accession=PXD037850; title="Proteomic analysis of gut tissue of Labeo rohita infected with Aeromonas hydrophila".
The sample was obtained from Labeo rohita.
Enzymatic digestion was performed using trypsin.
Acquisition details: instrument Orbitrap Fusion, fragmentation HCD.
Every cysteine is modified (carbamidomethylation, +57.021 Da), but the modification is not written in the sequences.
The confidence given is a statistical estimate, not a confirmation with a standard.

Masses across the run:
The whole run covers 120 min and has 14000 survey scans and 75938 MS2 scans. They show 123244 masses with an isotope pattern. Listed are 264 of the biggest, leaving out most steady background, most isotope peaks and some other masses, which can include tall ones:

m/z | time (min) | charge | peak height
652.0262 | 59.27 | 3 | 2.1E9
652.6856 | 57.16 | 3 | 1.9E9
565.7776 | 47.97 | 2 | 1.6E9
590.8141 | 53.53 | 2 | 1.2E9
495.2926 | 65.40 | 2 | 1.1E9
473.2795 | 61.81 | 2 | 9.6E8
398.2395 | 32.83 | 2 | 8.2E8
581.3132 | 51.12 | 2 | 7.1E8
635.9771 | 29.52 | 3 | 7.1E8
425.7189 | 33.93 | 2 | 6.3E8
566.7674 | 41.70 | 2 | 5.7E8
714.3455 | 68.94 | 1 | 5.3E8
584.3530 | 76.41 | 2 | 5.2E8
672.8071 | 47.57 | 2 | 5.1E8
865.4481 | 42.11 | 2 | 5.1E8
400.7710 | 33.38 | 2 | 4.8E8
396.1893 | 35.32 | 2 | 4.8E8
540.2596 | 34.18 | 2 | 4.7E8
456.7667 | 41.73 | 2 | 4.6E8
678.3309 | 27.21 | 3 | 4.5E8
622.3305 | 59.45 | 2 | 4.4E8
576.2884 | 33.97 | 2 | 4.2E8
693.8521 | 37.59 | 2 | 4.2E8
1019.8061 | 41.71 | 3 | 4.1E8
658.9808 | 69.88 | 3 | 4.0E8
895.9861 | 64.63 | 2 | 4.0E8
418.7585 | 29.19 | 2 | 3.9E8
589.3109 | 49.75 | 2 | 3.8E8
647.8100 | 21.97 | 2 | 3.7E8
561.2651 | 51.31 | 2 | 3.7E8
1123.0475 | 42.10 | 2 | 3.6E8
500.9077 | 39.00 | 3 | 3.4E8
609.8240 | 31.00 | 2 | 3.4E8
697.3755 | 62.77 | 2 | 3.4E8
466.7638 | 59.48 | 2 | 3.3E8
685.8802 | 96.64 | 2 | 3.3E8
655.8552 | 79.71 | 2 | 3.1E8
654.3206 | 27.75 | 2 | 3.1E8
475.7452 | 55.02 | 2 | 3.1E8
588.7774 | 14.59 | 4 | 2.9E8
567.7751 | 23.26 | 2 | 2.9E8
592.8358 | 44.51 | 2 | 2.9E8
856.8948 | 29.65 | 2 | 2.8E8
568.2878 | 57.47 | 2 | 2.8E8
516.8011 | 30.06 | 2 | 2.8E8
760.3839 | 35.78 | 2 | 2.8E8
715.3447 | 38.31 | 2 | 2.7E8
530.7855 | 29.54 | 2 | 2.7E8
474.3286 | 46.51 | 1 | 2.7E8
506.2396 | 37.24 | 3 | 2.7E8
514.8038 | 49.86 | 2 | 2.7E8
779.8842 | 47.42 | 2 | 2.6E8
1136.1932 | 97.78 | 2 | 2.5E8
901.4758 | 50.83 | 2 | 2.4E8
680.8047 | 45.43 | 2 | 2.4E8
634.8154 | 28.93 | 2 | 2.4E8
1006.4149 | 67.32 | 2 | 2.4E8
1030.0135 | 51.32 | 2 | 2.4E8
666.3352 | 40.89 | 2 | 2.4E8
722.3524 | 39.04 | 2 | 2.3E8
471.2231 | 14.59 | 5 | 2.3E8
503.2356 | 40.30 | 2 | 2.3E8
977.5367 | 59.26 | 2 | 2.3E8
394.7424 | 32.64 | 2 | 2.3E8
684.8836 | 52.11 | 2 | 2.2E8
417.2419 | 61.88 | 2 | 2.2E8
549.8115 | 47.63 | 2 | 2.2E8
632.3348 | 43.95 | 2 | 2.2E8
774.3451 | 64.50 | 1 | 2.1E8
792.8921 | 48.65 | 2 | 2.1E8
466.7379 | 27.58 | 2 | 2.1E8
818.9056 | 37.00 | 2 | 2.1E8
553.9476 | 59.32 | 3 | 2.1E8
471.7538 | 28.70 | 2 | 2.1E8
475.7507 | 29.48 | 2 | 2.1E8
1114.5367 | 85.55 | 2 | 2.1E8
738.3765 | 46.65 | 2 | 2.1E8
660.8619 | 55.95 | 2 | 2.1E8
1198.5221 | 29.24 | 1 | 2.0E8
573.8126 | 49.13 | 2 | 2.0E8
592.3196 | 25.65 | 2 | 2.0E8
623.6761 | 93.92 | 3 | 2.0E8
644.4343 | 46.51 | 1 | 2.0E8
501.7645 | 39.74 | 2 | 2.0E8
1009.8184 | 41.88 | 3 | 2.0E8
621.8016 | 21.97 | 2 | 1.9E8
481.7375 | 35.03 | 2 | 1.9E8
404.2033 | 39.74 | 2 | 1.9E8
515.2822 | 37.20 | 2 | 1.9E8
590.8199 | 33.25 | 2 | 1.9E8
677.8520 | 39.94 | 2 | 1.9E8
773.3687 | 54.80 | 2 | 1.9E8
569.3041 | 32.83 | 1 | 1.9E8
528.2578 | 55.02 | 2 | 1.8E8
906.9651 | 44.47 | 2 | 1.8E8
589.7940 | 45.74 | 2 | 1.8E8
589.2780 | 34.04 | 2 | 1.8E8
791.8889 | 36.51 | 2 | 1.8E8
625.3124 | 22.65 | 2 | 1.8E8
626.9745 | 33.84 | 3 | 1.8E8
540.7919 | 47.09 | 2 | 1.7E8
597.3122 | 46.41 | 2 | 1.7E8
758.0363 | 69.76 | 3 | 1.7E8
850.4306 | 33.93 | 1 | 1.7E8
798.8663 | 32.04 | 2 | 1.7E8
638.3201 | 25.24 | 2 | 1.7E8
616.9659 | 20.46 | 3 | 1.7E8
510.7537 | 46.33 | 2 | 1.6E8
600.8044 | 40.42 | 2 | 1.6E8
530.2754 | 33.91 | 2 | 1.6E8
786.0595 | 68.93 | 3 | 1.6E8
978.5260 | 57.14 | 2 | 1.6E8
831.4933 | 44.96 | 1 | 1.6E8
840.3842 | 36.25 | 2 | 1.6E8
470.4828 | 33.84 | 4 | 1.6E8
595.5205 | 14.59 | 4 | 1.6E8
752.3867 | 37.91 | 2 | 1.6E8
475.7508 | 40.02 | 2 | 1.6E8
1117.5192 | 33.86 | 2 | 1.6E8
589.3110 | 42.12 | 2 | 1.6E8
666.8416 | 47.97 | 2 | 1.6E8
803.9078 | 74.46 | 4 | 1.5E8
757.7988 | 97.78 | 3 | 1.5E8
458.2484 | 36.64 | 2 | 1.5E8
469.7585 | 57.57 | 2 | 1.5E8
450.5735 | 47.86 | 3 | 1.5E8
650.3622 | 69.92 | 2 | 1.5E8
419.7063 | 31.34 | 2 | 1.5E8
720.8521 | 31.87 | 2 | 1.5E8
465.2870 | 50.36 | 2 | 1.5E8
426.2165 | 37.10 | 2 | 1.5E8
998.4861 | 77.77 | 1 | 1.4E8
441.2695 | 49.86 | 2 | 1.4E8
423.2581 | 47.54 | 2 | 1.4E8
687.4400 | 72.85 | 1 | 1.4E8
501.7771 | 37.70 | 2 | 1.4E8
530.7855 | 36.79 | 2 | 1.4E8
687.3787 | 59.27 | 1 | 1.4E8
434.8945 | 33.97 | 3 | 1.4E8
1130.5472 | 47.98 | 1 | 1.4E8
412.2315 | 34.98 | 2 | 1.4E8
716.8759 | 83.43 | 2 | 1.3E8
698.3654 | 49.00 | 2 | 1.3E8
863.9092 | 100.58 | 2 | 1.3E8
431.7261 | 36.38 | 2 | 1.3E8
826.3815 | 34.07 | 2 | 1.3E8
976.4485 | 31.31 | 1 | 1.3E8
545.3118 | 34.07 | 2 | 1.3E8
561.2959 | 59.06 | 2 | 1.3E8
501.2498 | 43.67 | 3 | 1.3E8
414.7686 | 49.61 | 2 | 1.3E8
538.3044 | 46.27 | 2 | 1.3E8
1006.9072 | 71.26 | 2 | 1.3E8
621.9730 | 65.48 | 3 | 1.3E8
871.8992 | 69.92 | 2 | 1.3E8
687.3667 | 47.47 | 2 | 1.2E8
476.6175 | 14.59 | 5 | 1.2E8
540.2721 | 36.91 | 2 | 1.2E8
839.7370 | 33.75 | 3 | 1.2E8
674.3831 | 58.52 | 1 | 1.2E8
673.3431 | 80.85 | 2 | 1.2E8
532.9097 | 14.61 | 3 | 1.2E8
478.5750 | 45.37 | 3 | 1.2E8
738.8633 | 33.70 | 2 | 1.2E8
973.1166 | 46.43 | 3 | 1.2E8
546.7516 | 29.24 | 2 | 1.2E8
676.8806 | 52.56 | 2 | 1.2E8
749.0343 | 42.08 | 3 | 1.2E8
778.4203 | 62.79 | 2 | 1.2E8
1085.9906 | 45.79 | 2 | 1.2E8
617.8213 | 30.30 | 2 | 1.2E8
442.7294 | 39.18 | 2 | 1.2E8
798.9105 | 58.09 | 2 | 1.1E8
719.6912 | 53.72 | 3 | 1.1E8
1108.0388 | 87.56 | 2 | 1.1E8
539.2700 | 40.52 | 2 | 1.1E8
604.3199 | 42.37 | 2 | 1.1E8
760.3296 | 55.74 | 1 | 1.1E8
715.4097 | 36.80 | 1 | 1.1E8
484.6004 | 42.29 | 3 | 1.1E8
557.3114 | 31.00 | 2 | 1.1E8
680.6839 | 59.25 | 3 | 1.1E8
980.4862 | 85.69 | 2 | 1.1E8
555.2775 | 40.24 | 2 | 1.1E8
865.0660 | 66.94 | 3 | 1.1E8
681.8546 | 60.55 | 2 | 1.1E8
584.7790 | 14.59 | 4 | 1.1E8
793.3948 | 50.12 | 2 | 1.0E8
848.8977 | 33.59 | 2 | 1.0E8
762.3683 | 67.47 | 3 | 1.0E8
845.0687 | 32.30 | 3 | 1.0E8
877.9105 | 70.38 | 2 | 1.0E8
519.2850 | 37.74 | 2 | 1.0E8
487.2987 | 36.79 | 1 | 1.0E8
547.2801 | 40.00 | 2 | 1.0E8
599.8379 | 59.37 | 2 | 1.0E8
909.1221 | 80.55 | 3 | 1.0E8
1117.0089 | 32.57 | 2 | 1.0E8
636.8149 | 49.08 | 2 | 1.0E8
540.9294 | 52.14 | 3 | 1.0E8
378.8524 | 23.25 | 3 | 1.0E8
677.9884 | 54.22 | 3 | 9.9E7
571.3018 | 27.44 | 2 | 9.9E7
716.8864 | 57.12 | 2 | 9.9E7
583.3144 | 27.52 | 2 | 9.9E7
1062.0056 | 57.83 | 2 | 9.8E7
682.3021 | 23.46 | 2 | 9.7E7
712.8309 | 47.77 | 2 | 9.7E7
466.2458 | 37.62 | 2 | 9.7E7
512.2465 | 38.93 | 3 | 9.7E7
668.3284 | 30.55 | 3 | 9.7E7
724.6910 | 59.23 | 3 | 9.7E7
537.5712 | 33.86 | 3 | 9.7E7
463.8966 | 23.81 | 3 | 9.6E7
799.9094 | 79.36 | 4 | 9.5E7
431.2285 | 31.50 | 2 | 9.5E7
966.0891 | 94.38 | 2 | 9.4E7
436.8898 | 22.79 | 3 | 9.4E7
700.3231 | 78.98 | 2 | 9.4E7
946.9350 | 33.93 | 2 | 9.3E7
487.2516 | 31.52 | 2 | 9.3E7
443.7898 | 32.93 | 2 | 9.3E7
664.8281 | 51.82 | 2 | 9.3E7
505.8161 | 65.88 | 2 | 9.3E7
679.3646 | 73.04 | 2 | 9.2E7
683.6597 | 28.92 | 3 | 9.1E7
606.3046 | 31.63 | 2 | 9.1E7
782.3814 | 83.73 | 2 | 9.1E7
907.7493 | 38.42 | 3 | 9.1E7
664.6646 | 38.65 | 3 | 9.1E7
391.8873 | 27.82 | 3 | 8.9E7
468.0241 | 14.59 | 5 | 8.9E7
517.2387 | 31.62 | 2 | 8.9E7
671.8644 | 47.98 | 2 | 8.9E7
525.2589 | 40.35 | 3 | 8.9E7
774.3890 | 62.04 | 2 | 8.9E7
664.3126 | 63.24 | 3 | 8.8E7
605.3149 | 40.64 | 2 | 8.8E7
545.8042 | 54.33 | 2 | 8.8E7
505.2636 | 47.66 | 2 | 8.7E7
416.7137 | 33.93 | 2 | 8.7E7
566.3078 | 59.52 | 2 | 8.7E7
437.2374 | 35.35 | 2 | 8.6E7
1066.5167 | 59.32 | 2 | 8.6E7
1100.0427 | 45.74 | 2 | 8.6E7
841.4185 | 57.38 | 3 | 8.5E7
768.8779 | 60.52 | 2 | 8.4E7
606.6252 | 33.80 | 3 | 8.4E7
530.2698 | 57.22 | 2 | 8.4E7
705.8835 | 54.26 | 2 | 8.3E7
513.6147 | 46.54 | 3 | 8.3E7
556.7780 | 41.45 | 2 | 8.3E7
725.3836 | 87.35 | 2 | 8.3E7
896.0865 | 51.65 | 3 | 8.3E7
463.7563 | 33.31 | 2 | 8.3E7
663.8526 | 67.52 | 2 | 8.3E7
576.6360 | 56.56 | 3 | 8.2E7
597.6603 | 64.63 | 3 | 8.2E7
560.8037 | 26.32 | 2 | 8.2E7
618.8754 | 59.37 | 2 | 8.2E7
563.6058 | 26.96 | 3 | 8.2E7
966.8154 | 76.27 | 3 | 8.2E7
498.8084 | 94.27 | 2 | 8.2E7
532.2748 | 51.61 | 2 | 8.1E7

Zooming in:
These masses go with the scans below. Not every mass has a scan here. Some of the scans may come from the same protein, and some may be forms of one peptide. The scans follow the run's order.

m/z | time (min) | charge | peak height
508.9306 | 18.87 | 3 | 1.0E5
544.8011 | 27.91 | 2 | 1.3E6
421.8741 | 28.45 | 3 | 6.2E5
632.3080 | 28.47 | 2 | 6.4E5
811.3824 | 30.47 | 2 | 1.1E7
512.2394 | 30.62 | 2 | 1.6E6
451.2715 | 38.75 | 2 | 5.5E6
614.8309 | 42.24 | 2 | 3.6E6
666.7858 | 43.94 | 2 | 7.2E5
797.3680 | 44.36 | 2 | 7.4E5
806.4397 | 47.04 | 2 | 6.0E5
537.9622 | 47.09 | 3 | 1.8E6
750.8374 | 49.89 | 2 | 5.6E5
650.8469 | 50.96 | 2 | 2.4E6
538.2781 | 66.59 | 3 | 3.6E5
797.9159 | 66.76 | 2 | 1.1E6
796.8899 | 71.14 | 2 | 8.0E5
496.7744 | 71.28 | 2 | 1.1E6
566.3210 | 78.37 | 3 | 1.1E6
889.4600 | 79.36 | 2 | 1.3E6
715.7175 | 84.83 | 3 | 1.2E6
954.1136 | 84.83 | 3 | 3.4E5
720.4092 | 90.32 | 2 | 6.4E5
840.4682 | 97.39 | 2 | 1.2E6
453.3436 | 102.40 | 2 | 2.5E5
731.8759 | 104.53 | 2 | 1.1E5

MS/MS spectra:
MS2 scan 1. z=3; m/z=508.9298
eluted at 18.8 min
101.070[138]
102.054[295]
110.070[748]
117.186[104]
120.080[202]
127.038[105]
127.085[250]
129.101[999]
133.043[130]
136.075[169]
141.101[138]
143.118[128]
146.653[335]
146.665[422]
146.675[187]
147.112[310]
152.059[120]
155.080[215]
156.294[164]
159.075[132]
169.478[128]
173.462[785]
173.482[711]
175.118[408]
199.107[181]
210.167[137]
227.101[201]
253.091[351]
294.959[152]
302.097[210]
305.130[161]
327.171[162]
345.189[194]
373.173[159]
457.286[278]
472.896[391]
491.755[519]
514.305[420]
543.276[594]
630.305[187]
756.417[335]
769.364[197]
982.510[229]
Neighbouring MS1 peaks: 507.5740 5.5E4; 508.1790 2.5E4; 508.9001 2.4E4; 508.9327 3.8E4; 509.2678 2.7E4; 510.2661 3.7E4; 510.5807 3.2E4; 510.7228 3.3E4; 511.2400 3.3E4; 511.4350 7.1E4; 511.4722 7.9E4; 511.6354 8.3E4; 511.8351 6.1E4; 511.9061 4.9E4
Possible sequences:
- KDEGLPEGGQGPGKR (0.90)
From: Zinc finger protein 346 (H4Q32_019124, A0ABQ8LKB8)
Fragment annotation: y1 at 175.118, y4 at 457.286, y5 at 514.305, y8 at 756.417, y10 at 982.510, y10(2+) at 491.755, b3 at 373.173, b5 at 543.276, b7 at 769.364, b2-17 at 227.101, DEG internal at 302.097, imm Q at 101.070, imm E at 102.054

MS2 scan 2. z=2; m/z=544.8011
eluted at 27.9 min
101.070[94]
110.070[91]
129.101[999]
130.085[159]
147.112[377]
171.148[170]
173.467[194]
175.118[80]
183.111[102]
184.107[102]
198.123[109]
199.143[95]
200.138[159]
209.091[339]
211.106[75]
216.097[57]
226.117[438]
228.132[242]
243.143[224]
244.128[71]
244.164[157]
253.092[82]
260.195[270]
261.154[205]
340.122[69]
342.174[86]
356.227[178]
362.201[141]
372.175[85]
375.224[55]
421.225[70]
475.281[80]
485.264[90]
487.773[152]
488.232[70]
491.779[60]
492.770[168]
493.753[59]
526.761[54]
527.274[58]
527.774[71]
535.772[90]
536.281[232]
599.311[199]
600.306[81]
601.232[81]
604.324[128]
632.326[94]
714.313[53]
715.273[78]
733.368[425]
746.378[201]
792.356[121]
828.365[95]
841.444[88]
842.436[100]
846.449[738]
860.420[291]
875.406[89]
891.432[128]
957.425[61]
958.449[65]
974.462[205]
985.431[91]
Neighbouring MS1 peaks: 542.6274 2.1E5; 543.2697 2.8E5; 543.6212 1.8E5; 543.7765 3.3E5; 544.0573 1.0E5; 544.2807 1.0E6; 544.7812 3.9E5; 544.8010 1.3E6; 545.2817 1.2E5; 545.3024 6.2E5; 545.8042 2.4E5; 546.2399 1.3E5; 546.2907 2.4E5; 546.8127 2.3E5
Possible sequences:
- NKLEELTNK (0.99)
From: Poly [ADP-ribose] polymerase (ROHU_013257, A0A498LDH3)
Fragment annotation: y1 at 147.112, y2 at 261.154, y3 at 362.201, y4 at 475.281, y5 at 604.324, y6 at 733.368, y7 at 846.449, y8(2+) at 487.773, b2 at 243.143, b3 at 356.227, b4 at 485.264, y1-18 at 129.101, y1-17 at 130.085, y2-17 at 244.128, b2-17 at 226.117, precursor-17(2+) at 536.281, LEE internal at 372.175
Likely interfering peptide: INNFSHDIK (2+), giving b2 at 228.132, y2 at 260.195, b3 at 342.174, y5 at 599.311, y6 at 746.378, y7 at 860.420, y8 at 974.462

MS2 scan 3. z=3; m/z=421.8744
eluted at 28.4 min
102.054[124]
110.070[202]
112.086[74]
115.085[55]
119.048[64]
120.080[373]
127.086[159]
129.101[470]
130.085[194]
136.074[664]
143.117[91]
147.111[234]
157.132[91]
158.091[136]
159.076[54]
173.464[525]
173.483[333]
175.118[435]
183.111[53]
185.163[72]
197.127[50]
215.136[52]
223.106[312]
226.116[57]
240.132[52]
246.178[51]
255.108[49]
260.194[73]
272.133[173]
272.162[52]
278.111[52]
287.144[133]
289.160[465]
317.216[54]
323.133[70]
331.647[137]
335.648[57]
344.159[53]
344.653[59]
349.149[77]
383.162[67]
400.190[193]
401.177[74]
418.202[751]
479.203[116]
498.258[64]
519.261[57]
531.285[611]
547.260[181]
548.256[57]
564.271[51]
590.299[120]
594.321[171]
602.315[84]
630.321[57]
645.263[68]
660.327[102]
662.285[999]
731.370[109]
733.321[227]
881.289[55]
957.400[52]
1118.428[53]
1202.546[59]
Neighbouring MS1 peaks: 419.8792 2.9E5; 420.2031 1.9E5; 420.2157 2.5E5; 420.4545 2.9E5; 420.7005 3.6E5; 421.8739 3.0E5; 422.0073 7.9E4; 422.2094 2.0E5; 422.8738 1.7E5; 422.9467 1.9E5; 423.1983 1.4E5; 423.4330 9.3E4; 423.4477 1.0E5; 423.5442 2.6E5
Possible sequences:
- FRENDALENR (0.99)
From: Poly [ADP-ribose] polymerase (ROHU_013257, A0A498LDH3)
Fragment annotation: y1 at 175.118, y2 at 289.160, y3 at 418.202, y4 at 531.285, y5 at 602.315, b4 at 547.260, b5 at 662.285, b5(2+) at 331.647, b6 at 733.321, y1-17 at 158.091, y2-17 at 272.133, y3-18 at 400.190, y3-17 at 401.177, b5-17 at 645.263, b5-17(2+) at 323.133, a4 at 519.261, imm E at 102.054, imm R-17 at 112.086, imm F at 120.080

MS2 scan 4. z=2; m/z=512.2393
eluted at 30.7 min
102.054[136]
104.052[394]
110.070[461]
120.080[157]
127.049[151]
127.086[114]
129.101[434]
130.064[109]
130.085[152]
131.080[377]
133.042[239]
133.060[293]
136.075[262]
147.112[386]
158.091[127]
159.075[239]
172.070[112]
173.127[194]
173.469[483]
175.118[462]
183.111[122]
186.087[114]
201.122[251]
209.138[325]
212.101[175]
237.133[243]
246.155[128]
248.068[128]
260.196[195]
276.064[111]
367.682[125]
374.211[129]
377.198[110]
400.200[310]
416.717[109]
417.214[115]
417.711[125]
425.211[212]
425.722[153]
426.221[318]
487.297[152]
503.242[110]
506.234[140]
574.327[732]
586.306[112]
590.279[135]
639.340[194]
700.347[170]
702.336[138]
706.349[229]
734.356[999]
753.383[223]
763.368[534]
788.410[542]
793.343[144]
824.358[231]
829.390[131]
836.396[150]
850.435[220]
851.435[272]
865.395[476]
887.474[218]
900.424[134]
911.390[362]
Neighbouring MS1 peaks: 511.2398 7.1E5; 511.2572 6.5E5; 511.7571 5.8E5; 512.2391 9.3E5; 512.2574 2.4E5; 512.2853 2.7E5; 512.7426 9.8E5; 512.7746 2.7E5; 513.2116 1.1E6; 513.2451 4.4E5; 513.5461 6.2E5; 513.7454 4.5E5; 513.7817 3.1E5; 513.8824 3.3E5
Possible sequences:
- SAMCSLQAR (0.99)
From: Protein leg1a (H4Q32_029154, A0ABQ8LQ64)
Fragment annotation: y1 at 175.118, y2 at 246.155, y3 at 374.211, y4 at 487.297, y5 at 574.327, y6 at 734.356, y6(2+) at 367.682, y7 at 865.395, b2 at 159.075, y1-17 at 158.091, a2 at 131.080, imm M at 104.052, imm C(cam) at 133.042

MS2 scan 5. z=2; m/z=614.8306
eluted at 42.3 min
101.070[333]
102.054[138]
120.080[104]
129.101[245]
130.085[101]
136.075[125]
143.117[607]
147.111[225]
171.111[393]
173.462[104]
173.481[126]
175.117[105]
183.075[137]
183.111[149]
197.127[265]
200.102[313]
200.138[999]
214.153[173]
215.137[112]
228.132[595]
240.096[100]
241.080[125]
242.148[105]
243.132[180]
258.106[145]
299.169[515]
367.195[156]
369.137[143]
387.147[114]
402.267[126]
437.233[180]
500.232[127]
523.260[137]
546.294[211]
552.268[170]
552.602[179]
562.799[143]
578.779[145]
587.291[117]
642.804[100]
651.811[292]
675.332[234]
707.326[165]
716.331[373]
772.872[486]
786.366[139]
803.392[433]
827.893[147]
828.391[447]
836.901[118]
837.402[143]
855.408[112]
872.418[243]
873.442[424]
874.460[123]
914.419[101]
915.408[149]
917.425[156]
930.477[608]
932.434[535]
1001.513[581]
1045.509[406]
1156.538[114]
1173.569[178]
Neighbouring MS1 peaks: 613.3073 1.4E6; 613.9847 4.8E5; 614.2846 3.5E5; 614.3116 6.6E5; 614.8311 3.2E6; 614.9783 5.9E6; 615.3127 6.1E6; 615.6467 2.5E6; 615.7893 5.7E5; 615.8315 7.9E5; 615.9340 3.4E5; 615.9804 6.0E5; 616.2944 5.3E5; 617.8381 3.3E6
Possible sequences:
- NLAGPSTADAAIK (0.90)
From: Poly [ADP-ribose] polymerase (ROHU_013257, A0A498LDH3)
Fragment annotation: y1 at 147.111, y4 at 402.267, y9(2+) at 437.233, y10 at 930.477, y11 at 1001.513, b2 at 228.132, b3 at 299.169, y1-18 at 129.101, y1-17 at 130.085, a2 at 200.138, LAG internal at 242.148, ADA internal at 258.106

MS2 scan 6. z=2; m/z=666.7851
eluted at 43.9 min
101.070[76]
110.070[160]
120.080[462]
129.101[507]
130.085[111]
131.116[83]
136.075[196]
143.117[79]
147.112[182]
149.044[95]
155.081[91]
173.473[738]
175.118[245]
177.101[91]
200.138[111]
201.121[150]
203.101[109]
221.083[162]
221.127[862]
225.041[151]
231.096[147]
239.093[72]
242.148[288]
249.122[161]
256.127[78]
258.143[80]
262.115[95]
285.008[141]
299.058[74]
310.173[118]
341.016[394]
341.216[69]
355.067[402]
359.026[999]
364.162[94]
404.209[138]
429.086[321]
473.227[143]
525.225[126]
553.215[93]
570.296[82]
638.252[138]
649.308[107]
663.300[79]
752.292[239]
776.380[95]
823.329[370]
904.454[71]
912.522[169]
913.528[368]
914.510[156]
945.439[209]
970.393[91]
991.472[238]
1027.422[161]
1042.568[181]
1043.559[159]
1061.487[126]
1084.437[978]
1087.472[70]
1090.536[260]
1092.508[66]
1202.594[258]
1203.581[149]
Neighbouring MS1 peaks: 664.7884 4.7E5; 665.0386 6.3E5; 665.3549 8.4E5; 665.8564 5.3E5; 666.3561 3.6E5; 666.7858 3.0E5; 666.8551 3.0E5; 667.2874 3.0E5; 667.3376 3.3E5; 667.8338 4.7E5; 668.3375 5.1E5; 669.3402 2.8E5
Possible sequences:
- TFGGFANSESCR (0.99)
From: Kinesin KIF25 (ROHU_027242, A0A498MHB2)
Fragment annotation: y1 at 175.118, y5 at 638.252, y6 at 752.292, y7 at 823.329, y8 at 970.393, y9 at 1027.422, y10 at 1084.437, b2 at 249.122, a2 at 221.127, FGG internal at 262.115, imm F at 120.080
Likely interfering peptide: LQVSQLSDAQSR (2+), giving b2 at 242.148, b3 at 341.216, y6 at 663.300, y7 at 776.380, y9 at 991.472, y10 at 1090.536

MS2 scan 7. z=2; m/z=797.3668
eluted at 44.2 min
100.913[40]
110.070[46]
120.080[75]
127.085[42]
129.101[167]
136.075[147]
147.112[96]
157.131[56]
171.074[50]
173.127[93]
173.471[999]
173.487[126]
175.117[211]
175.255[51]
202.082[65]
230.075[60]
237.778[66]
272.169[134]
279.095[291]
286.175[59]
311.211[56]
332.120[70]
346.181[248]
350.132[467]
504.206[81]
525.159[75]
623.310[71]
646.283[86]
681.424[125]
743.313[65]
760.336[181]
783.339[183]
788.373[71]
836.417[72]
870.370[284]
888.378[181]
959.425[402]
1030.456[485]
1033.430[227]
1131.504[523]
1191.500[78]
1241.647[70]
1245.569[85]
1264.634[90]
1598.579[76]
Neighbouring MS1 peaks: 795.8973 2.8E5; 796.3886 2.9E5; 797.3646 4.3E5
Possible sequences:
- YDALTAAQNANDGNR (0.99)
From: III-FBPL (ROHU_009173, A0A498M400)
Fragment annotation: y1 at 175.117, y3 at 346.181, y6 at 646.283, y8 at 888.378, y9 at 959.425, y10 at 1030.456, y11 at 1131.504, b2 at 279.095, b3 at 350.132, y8-18 at 870.370, b3-18 at 332.120, ND-28 internal at 202.082, ND internal at 230.075, ALT internal at 286.175, imm Y at 136.075

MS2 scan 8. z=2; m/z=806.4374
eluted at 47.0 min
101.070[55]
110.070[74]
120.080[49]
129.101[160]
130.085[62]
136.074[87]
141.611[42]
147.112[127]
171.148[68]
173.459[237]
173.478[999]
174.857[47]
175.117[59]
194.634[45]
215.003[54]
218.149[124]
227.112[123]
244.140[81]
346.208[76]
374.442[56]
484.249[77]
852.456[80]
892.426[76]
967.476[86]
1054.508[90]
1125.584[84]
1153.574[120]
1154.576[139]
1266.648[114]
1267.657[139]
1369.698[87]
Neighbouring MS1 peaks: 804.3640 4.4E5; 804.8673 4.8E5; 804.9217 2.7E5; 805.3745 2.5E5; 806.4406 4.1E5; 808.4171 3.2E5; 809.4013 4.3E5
Possible sequences:
- SRPPVISDDSVLQAK (0.99)
From: Poly [ADP-ribose] polymerase (ROHU_013257, A0A498LDH3)
Fragment annotation: y1 at 147.112, y2 at 218.149, y3 at 346.208, b2 at 244.140, b8 at 852.456, b9 at 967.476, b9(2+) at 484.249, b10 at 1054.508, b11 at 1153.574, b12 at 1266.648, y1-18 at 129.101, y1-17 at 130.085, b2-17 at 227.112, a11 at 1125.584, imm Q at 101.070, b11 13C at 1154.576, b12 13C at 1267.657

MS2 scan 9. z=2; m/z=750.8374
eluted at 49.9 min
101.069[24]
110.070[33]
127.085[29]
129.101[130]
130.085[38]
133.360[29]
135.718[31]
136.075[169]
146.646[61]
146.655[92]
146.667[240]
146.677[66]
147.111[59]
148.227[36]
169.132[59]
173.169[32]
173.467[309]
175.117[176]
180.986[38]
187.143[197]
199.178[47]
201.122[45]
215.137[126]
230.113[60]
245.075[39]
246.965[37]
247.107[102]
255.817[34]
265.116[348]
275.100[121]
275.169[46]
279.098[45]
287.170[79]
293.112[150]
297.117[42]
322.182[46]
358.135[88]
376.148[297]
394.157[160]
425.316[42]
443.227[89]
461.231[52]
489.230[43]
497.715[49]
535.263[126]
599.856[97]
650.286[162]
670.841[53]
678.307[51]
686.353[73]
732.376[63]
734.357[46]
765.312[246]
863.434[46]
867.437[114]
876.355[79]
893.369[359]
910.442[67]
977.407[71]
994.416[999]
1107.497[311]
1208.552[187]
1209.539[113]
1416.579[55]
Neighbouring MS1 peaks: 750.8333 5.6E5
Possible sequences:
- EYTITQDDCSLR (0.99)
From: Poly [ADP-ribose] polymerase (ROHU_013257, A0A498LDH3)
Fragment annotation: y1 at 175.117, y4 at 535.263, y5 at 650.286, y6 at 765.312, y7 at 893.369, y8 at 994.416, y8(2+) at 497.715, y9 at 1107.497, y10 at 1208.552, b2 at 293.112, b3 at 394.157, b2-18 at 275.100, b3-18 at 376.148, b4-18 at 489.230, a2 at 265.116, TI-28 internal at 187.143, SL internal at 201.122, TI internal at 215.137, TQ internal at 230.113, imm Q at 101.069, imm Y at 136.075

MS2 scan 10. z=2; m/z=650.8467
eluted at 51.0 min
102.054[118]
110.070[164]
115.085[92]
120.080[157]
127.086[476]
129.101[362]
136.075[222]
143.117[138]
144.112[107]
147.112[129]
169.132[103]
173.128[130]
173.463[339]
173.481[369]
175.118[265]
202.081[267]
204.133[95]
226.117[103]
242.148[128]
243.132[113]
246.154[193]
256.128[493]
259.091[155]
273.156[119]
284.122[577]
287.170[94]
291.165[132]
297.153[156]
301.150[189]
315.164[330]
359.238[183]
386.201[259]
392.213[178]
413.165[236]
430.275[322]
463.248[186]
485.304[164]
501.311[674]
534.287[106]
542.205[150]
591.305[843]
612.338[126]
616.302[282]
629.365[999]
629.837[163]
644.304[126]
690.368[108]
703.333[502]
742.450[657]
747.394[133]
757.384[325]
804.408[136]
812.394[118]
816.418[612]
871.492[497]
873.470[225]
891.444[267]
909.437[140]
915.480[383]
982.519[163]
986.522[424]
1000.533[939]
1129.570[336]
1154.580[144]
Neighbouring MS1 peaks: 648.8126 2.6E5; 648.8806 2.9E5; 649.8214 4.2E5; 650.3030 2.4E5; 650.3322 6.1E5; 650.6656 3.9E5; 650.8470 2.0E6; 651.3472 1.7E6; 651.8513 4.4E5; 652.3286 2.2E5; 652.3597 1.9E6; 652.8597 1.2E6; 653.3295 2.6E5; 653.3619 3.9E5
Possible sequences:
- NSLAVLSGSEAPR (0.99)
From: Alpha-mannosidase (H4Q32_023311, A0ABQ8M8A9)
Fragment annotation: y1 at 175.118, y6 at 616.302, y7 at 703.333, y8 at 816.418, y9 at 915.480, y10 at 986.522, b2 at 202.081, b3 at 315.164, b4 at 386.201, b3-18 at 297.153, a3 at 287.170, imm E at 102.054

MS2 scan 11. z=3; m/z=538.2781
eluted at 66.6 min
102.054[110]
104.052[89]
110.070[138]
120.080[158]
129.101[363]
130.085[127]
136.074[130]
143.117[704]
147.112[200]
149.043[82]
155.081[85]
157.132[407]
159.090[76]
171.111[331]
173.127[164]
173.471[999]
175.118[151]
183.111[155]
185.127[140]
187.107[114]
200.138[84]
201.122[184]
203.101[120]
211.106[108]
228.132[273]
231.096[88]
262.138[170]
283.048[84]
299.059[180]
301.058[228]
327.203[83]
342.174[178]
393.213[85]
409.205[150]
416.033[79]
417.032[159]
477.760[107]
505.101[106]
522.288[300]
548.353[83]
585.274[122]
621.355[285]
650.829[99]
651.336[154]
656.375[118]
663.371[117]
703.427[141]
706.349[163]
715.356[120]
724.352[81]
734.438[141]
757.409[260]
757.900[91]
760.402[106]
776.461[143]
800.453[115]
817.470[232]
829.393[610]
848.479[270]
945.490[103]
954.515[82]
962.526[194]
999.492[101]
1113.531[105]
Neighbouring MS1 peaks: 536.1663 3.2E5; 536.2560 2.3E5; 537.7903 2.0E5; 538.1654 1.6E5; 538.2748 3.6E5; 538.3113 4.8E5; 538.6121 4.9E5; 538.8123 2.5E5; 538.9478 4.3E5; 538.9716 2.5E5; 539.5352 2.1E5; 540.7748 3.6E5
Possible sequences:
- AVVTENGLPFHWDK (0.99)
From: Protein leg1a (H4Q32_029154, A0ABQ8LQ64)
Fragment annotation: y1 at 147.112, y2 at 262.138, y4 at 585.274, y6 at 829.393, y8 at 999.492, y9 at 1113.531, b2 at 171.111, y1-18 at 129.101, y1-17 at 130.085, a2 at 143.117, imm E at 102.054, imm H at 110.070, imm F at 120.080, imm W at 159.090

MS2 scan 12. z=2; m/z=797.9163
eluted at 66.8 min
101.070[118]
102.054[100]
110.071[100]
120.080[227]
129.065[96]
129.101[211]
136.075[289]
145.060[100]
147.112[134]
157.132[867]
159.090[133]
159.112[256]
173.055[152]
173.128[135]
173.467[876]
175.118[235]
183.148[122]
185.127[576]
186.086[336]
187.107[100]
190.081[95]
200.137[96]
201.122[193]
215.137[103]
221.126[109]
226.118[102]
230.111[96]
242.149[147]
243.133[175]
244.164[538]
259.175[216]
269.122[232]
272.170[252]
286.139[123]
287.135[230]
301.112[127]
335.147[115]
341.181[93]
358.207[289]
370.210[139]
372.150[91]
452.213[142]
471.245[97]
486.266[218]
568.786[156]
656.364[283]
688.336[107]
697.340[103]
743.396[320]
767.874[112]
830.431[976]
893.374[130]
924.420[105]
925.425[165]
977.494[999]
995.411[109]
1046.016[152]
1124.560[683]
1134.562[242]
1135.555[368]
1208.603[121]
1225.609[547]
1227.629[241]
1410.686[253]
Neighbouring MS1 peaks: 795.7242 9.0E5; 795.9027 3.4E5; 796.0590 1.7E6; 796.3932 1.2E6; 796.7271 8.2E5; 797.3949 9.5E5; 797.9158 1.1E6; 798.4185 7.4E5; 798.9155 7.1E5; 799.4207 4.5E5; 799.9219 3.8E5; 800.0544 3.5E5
Possible sequences:
- AIGQTFFSSGLQNPK (0.99)
From: Kinesin KIF25 (ROHU_027242, A0A498MHB2)
Fragment annotation: y1 at 147.112, y2 at 244.164, y3 at 358.207, y4 at 486.266, y6 at 656.364, y7 at 743.396, y8 at 830.431, y9 at 977.494, y10 at 1124.560, y11 at 1225.609, y13 at 1410.686, b2 at 185.127, b3 at 242.149, b4 at 370.210, b5 at 471.245, y1-18 at 129.101, y3-17 at 341.181, y11-17 at 1208.603, y13-17(2+) at 697.340, a2 at 157.132, SG internal at 145.060, GQ internal at 186.086, QT internal at 230.111, GQT-18 internal at 269.122, GQT internal at 287.135, imm Q at 101.070, imm F at 120.080

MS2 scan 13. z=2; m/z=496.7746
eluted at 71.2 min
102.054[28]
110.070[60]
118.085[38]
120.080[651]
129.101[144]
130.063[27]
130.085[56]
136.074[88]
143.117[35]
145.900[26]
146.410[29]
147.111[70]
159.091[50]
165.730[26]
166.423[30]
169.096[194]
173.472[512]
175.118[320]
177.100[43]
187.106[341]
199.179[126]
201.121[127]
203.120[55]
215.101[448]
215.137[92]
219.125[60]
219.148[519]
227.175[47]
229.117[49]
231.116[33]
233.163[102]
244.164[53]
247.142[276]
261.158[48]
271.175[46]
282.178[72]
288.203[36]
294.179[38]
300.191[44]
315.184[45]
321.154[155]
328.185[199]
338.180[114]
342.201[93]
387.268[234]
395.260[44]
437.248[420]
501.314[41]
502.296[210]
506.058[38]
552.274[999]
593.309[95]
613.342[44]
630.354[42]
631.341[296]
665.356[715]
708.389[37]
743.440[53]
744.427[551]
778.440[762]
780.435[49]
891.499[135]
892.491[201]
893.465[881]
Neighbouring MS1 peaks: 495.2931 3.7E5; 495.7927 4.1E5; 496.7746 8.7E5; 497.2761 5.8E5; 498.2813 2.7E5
Possible sequences:
- VDLLDVYR (0.99)
From: III-FBPL (ROHU_009173, A0A498M400)
Fragment annotation: y1 at 175.118, y2 at 338.180, y3 at 437.248, y4 at 552.274, y5 at 665.356, y6 at 778.440, y7 at 893.465, b2 at 215.101, b3 at 328.185, y2-17 at 321.154, a2 at 187.106, a3 at 300.191, LL-28 internal at 199.179, DL-28 internal at 201.121, LL internal at 227.175, DL internal at 229.117, DLL internal at 342.201, imm Y at 136.074
Likely interfering peptide: VFLENVIR (2+), giving b2 at 247.142, y2 at 288.203, y3 at 387.268, y4 at 501.314, y5 at 630.354, y6 at 743.440

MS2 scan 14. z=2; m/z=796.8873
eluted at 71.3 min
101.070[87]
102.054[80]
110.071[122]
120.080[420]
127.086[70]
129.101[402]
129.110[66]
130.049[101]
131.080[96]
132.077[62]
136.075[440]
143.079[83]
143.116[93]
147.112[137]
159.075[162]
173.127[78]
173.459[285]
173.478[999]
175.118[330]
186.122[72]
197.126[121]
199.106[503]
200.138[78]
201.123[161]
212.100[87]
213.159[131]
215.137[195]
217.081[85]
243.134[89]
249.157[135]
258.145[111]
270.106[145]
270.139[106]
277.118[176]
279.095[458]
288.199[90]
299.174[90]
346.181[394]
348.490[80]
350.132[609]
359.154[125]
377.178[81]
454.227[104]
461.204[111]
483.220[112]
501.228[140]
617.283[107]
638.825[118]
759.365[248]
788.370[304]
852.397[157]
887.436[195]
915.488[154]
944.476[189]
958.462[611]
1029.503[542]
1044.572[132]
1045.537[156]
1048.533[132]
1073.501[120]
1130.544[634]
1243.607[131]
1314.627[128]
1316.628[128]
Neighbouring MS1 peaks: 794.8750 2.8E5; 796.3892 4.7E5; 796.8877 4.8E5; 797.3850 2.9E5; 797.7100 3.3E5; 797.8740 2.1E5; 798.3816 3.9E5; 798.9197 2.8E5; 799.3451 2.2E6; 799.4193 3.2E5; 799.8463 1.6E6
Possible sequences:
- YDALTAAQNAIDGNR (0.99)
From: III-FBPL (ROHU_009173, A0A498M400)
Fragment annotation: y1 at 175.118, y3 at 346.181, y4 at 461.204, y7 at 759.365, y9 at 958.462, y10 at 1029.503, y11 at 1130.544, b2 at 279.095, b3 at 350.132, b6-18 at 617.283, precursor-17(2+) at 788.370, imm Q at 101.070, imm Y at 136.075

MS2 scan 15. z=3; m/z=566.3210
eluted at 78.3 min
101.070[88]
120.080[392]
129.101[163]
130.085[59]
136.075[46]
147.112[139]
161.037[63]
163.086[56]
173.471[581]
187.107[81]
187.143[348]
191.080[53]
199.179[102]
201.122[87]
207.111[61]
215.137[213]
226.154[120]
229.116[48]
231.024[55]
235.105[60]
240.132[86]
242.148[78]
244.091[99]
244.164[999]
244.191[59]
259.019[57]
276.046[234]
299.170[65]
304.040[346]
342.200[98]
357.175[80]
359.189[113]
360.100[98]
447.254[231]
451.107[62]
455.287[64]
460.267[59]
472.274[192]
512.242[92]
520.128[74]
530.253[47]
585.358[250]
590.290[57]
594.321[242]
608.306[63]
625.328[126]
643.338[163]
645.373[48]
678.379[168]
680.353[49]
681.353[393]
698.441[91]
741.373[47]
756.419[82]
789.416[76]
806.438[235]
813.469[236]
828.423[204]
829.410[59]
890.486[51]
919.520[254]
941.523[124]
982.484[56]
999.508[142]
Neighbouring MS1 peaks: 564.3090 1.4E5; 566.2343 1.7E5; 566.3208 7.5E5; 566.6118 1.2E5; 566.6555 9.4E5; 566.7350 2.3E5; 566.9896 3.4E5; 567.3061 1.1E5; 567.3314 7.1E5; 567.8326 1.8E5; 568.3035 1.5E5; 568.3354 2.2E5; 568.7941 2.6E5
Possible sequences:
- EKGQSLLQDLILDPK (0.99)
From: Protein leg1a (H4Q32_029154, A0ABQ8LQ64)
Fragment annotation: y1 at 147.112, y2 at 244.164, y3 at 359.189, y4 at 472.274, y5 at 585.358, y6 at 698.441, y7 at 813.469, y8 at 941.523, b5 at 530.253, b6 at 643.338, b7 at 756.419, b9 at 999.508, y1-18 at 129.101, y1-17 at 130.085, y2-18 at 226.154, b2-18 at 240.132, b5-18 at 512.242, b6-18 at 625.328, b9-17 at 982.484, DLI internal at 342.200, LQD internal at 357.175, DLIL internal at 455.287, imm Q at 101.070

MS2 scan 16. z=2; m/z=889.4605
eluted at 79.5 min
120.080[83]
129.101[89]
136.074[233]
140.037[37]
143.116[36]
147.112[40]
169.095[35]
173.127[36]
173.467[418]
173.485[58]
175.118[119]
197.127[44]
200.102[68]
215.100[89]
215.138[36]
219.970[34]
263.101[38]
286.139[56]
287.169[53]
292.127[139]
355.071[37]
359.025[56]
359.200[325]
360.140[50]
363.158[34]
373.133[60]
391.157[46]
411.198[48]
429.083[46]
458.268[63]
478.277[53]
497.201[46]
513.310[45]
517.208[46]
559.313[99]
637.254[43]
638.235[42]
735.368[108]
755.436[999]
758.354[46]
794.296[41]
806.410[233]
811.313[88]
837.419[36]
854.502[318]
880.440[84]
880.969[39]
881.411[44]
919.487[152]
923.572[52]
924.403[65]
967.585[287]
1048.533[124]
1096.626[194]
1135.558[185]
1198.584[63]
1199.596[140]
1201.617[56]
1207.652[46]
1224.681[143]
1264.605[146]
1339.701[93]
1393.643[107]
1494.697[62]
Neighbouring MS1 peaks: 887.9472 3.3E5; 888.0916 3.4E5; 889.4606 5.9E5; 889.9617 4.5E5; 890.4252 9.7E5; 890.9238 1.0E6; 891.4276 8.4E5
Possible sequences:
- AGYFDQEIVPVTVPSR (0.99)
From: Kinesin KIF25 (ROHU_027242, A0A498MHB2)
Fragment annotation: y1 at 175.118, y3 at 359.200, y4 at 458.268, y5 at 559.313, y7 at 755.436, y8 at 854.502, y9 at 967.585, y10 at 1096.626, y11 at 1224.681, y12 at 1339.701, b3 at 292.127, b7 at 811.313, b8 at 924.403, y11-17 at 1207.652, b7-17 at 794.296, precursor-18(2+) at 880.440, VP internal at 197.127, FD internal at 263.101, DQE internal at 373.133, FDQ internal at 391.157, imm F at 120.080, imm Y at 136.074
Likely interfering peptide: VDATEESELAQEFGVR (2+), giving b2 at 215.100, b3 at 286.139, y6 at 735.368, y7 at 806.410, y8 at 919.487, y9 at 1048.533, y10 at 1135.558, y11 at 1264.605, y12 at 1393.643, y13 at 1494.697

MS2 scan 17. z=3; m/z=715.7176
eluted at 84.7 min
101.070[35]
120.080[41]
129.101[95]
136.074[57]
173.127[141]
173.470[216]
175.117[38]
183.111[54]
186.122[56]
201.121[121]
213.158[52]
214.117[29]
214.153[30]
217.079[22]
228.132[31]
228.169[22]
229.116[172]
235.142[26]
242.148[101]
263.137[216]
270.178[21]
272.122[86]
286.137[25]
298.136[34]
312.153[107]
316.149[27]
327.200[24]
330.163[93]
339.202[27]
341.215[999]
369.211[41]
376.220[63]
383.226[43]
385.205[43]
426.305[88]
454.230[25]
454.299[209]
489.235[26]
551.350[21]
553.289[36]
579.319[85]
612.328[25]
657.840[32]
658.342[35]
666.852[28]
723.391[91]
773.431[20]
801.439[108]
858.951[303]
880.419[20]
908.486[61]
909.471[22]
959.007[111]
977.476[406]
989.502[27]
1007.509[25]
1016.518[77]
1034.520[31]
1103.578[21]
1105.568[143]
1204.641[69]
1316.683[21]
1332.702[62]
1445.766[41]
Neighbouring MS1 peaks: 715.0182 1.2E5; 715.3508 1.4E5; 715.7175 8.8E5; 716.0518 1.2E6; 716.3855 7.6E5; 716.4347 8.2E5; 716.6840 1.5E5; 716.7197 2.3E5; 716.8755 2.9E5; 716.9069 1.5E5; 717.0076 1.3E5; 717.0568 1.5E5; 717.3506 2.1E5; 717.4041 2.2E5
Possible sequences:
- LDTVDGVIQVKPWDYLQR (0.99)
From: Protein leg1a (H4Q32_029154, A0ABQ8LQ64)
Fragment annotation: y1 at 175.117, y4 at 579.319, y6 at 880.419, y7 at 977.476, y8 at 1105.568, y8(2+) at 553.289, y9 at 1204.641, y10 at 1332.702, y10(2+) at 666.852, y11 at 1445.766, y11(2+) at 723.391, y13(2+) at 801.439, y14(2+) at 858.951, y15(2+) at 908.486, y16(2+) at 959.007, y17(2+) at 1016.518, b2 at 229.116, b3 at 330.163, y10-18(2+) at 657.840, y10-17(2+) at 658.342, y17-18(2+) at 1007.509, b3-18 at 312.153, a2 at 201.121, VI internal at 213.158, IQ-28 internal at 214.153, DT internal at 217.079, QV internal at 228.132, VK internal at 228.169, IQ internal at 242.148, GVI internal at 270.178, VDG internal at 272.122, DTV-18 internal at 298.136, DTV internal at 316.149, VIQ internal at 341.215, DGVI internal at 385.205, imm Q at 101.070, imm Y at 136.074

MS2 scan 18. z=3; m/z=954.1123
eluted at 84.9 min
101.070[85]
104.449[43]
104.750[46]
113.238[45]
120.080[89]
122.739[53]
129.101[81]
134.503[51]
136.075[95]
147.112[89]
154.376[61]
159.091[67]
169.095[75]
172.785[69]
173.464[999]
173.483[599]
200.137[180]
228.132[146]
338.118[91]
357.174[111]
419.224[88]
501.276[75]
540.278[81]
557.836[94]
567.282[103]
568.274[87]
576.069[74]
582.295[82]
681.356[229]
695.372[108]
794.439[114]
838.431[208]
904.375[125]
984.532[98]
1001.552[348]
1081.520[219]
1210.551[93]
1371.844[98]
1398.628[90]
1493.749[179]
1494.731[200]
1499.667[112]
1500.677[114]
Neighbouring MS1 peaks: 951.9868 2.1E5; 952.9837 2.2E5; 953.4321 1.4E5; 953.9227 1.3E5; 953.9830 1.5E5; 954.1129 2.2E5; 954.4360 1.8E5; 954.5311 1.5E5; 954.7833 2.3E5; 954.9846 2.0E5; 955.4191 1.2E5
Possible sequences:
- TYHTTNWVSTAVTGMEQDSALSTGFR (0.60)
From: Kinesin KIF25 (ROHU_027242, A0A498MHB2), if the peptide is right
Fragment annotation: y5 at 567.282, y8 at 838.431, y10 at 1081.520, y11 at 1210.551, y13 at 1398.628, y14 at 1499.667, b7 at 904.375, imm Q at 101.070, imm F at 120.080, imm Y at 136.075, imm W at 159.091, y14 13C at 1500.677

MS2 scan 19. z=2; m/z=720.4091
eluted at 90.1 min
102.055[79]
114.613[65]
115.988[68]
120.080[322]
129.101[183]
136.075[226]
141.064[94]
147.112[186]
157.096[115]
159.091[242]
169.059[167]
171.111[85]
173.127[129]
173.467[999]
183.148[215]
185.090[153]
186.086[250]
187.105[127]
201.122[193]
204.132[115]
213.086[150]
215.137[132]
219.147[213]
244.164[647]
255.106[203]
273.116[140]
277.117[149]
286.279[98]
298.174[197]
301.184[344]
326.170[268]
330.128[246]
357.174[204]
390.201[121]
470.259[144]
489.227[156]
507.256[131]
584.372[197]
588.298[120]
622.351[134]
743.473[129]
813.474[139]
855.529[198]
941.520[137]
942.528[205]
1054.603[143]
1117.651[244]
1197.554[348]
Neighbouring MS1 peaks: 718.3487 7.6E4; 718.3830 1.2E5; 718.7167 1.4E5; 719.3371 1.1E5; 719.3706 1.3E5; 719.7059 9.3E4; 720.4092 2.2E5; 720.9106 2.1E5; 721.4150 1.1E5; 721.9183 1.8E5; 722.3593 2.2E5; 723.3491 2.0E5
Relative to scan 15, the neutral mass is about 257.14 Da lighter. Shared peaks include scan 15's y1, y2, y7 and y8. Shifted by that mass: scan 15's b5 to 273.116 (b3 here).
Possible sequences:
- GQSLLQDLILDPK (0.99)
From: Protein leg1a (H4Q32_029154, A0ABQ8LQ64)
Fragment annotation: y1 at 147.112, y2 at 244.164, y7 at 813.474, y8 at 941.520, y9 at 1054.603, b2 at 186.086, b3 at 273.116, y1-18 at 129.101, b2-17 at 169.059, b3-18 at 255.106, LDP internal at 326.170, LQD internal at 357.174, LLQD internal at 470.259

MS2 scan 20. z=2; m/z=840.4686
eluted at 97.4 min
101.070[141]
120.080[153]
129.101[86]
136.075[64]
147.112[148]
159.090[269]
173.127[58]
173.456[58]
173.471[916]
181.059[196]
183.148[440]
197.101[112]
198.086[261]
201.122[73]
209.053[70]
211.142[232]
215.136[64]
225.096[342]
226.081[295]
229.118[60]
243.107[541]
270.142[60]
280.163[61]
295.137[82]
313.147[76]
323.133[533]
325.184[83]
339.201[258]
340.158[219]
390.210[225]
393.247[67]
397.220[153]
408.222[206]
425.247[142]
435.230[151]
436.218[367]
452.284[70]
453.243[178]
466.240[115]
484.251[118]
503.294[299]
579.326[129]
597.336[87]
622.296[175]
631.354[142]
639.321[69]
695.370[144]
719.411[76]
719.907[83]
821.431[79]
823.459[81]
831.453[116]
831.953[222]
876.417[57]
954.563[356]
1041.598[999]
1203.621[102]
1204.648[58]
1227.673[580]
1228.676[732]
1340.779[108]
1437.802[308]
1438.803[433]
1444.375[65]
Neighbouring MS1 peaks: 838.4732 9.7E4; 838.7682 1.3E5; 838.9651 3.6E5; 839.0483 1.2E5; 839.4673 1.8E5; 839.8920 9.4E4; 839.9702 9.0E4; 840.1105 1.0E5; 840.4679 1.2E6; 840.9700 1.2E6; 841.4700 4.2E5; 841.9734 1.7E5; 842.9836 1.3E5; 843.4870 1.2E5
Possible sequences:
- QNPLWSLPLQLGWK (0.99)
From: Protein leg1a (H4Q32_029154, A0ABQ8LQ64)
Fragment annotation: y1 at 147.112, y3 at 390.210, y4 at 503.294, y5 at 631.354, y8 at 954.563, y9 at 1041.598, y10 at 1227.673, y11 at 1340.779, y12 at 1437.802, y12(2+) at 719.411, b2 at 243.107, b3 at 340.158, b4 at 453.243, b5 at 639.321, y1-18 at 129.101, b2-18 at 225.096, b2-17 at 226.081, b3-17 at 323.133, b4-18 at 435.230, b4-17 at 436.218, b5-17 at 622.296, b7-18 at 821.431, a1 at 101.070, a4 at 425.247, precursor-18(2+) at 831.453, precursor-17(2+) at 831.953, SL-28 internal at 173.127, PL-28 internal at 183.148, SL internal at 201.122, PL internal at 211.142, NPL internal at 325.184, PLQ internal at 339.201, PLW internal at 397.220, LPLQ internal at 452.284, PLWS internal at 484.251, PLWSL internal at 597.336, imm W at 159.090, y12(2+) 13C at 719.907, y10 13C at 1228.676, y12 13C at 1438.803

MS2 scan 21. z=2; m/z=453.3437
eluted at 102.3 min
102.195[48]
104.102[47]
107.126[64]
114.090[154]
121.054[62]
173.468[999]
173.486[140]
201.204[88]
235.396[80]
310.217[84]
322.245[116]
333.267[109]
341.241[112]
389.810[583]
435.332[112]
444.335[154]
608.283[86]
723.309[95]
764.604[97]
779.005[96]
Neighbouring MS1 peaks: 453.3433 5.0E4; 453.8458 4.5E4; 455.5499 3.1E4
Possible sequences: unassigned

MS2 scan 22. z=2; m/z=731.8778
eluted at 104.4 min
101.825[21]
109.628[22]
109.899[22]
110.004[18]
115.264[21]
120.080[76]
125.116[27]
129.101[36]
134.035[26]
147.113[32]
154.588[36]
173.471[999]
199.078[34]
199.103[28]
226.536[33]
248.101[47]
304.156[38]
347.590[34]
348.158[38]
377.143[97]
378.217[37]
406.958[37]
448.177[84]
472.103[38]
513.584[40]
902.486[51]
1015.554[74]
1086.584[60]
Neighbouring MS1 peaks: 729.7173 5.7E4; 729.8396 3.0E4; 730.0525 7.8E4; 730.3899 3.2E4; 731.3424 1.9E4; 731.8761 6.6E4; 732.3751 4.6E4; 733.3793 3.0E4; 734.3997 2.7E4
Possible sequences:
- [+43.0058]-GFEALEEIEAAIK (0.35)
From: Poly [ADP-ribose] polymerase (ROHU_013257, A0A498LDH3), if the peptide is right
Fragment annotation: y1 at 147.113, y8 at 902.486, y9 at 1015.554, y10 at 1086.584, b2 at 248.101, b3 at 377.143, b4 at 448.177, y1-18 at 129.101, y7-18(2+) at 378.217, imm F at 120.080

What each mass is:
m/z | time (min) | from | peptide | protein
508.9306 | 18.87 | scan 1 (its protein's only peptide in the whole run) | KDEGLPEGGQGPGKR | Zinc finger protein 346 (A0ABQ8LKB8) (rests on one peptide)
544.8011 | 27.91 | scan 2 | NKLEELTNK | Poly [ADP-ribose] polymerase (A0A498LDH3)
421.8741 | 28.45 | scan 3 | FRENDALENR | Poly [ADP-ribose] polymerase (A0A498LDH3)
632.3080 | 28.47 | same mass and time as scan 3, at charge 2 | FRENDALENR | Poly [ADP-ribose] polymerase (A0A498LDH3)
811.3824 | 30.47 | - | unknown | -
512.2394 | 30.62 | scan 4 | SAMCSLQAR | Protein leg1a (A0ABQ8LQ64)
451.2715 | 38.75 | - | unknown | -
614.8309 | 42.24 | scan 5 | NLAGPSTADAAIK | Poly [ADP-ribose] polymerase (A0A498LDH3)
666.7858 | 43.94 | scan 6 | TFGGFANSESCR | Kinesin KIF25 (A0A498MHB2)
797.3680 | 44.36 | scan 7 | YDALTAAQNANDGNR | III-FBPL (A0A498M400)
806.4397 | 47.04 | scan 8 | SRPPVISDDSVLQAK | Poly [ADP-ribose] polymerase (A0A498LDH3)
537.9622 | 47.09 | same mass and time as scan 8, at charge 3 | SRPPVISDDSVLQAK | Poly [ADP-ribose] polymerase (A0A498LDH3)
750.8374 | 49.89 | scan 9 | EYTITQDDCSLR | Poly [ADP-ribose] polymerase (A0A498LDH3)
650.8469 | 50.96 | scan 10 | NSLAVLSGSEAPR | Alpha-mannosidase (A0ABQ8M8A9)
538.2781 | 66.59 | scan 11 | AVVTENGLPFHWDK | Protein leg1a (A0ABQ8LQ64)
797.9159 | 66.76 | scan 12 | AIGQTFFSSGLQNPK | Kinesin KIF25 (A0A498MHB2)
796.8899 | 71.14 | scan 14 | YDALTAAQNAIDGNR | III-FBPL (A0A498M400)
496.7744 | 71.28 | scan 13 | VDLLDVYR | III-FBPL (A0A498M400)
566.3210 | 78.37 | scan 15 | EKGQSLLQDLILDPK | Protein leg1a (A0ABQ8LQ64)
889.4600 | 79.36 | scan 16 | AGYFDQEIVPVTVPSR | Kinesin KIF25 (A0A498MHB2)
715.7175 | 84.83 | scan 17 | LDTVDGVIQVKPWDYLQR | Protein leg1a (A0ABQ8LQ64)
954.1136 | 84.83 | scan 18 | TYHTTNWVSTAVTGMEQDSALSTGFR (uncertain) | Kinesin KIF25 (A0A498MHB2), if the peptide is right
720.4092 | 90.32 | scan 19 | GQSLLQDLILDPK | Protein leg1a (A0ABQ8LQ64)
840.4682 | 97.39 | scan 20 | QNPLWSLPLQLGWK | Protein leg1a (A0ABQ8LQ64)
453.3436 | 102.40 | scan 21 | unknown | -
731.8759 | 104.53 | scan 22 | [+43.0058]-GFEALEEIEAAIK (only a guess) | Poly [ADP-ribose] polymerase (A0A498LDH3), if the peptide is right

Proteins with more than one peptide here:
- Scans 2, 3, 5, 8 and 9: 5 peptides of Poly [ADP-ribose] polymerase (ROHU_013257, A0A498LDH3). These scans cover residues 992-1004, 1129-1137, 1149-1163, 1251-1260 and 1326-1337 of its 1413 residues. Scan 22 may belong here too.
- Scans 4, 11, 15, 17, 19 and 20: 6 peptides of Protein leg1a (H4Q32_029154, A0ABQ8LQ64). These scans cover residues 20-33, 41-58, 82-95 and 356-379 of its 396 residues.
- Scans 6, 12 and 16: 3 peptides of Kinesin KIF25 (ROHU_027242, A0A498MHB2). These scans cover residues 193-208, 865-879 and 993-1004 of its 1051 residues. Scan 18 may belong here too.
- Scans 7, 13 and 14: 3 peptides of III-FBPL (ROHU_009173, A0A498M400). These scans cover residues 24-38, 60-67 and 175-189 of its 304 residues.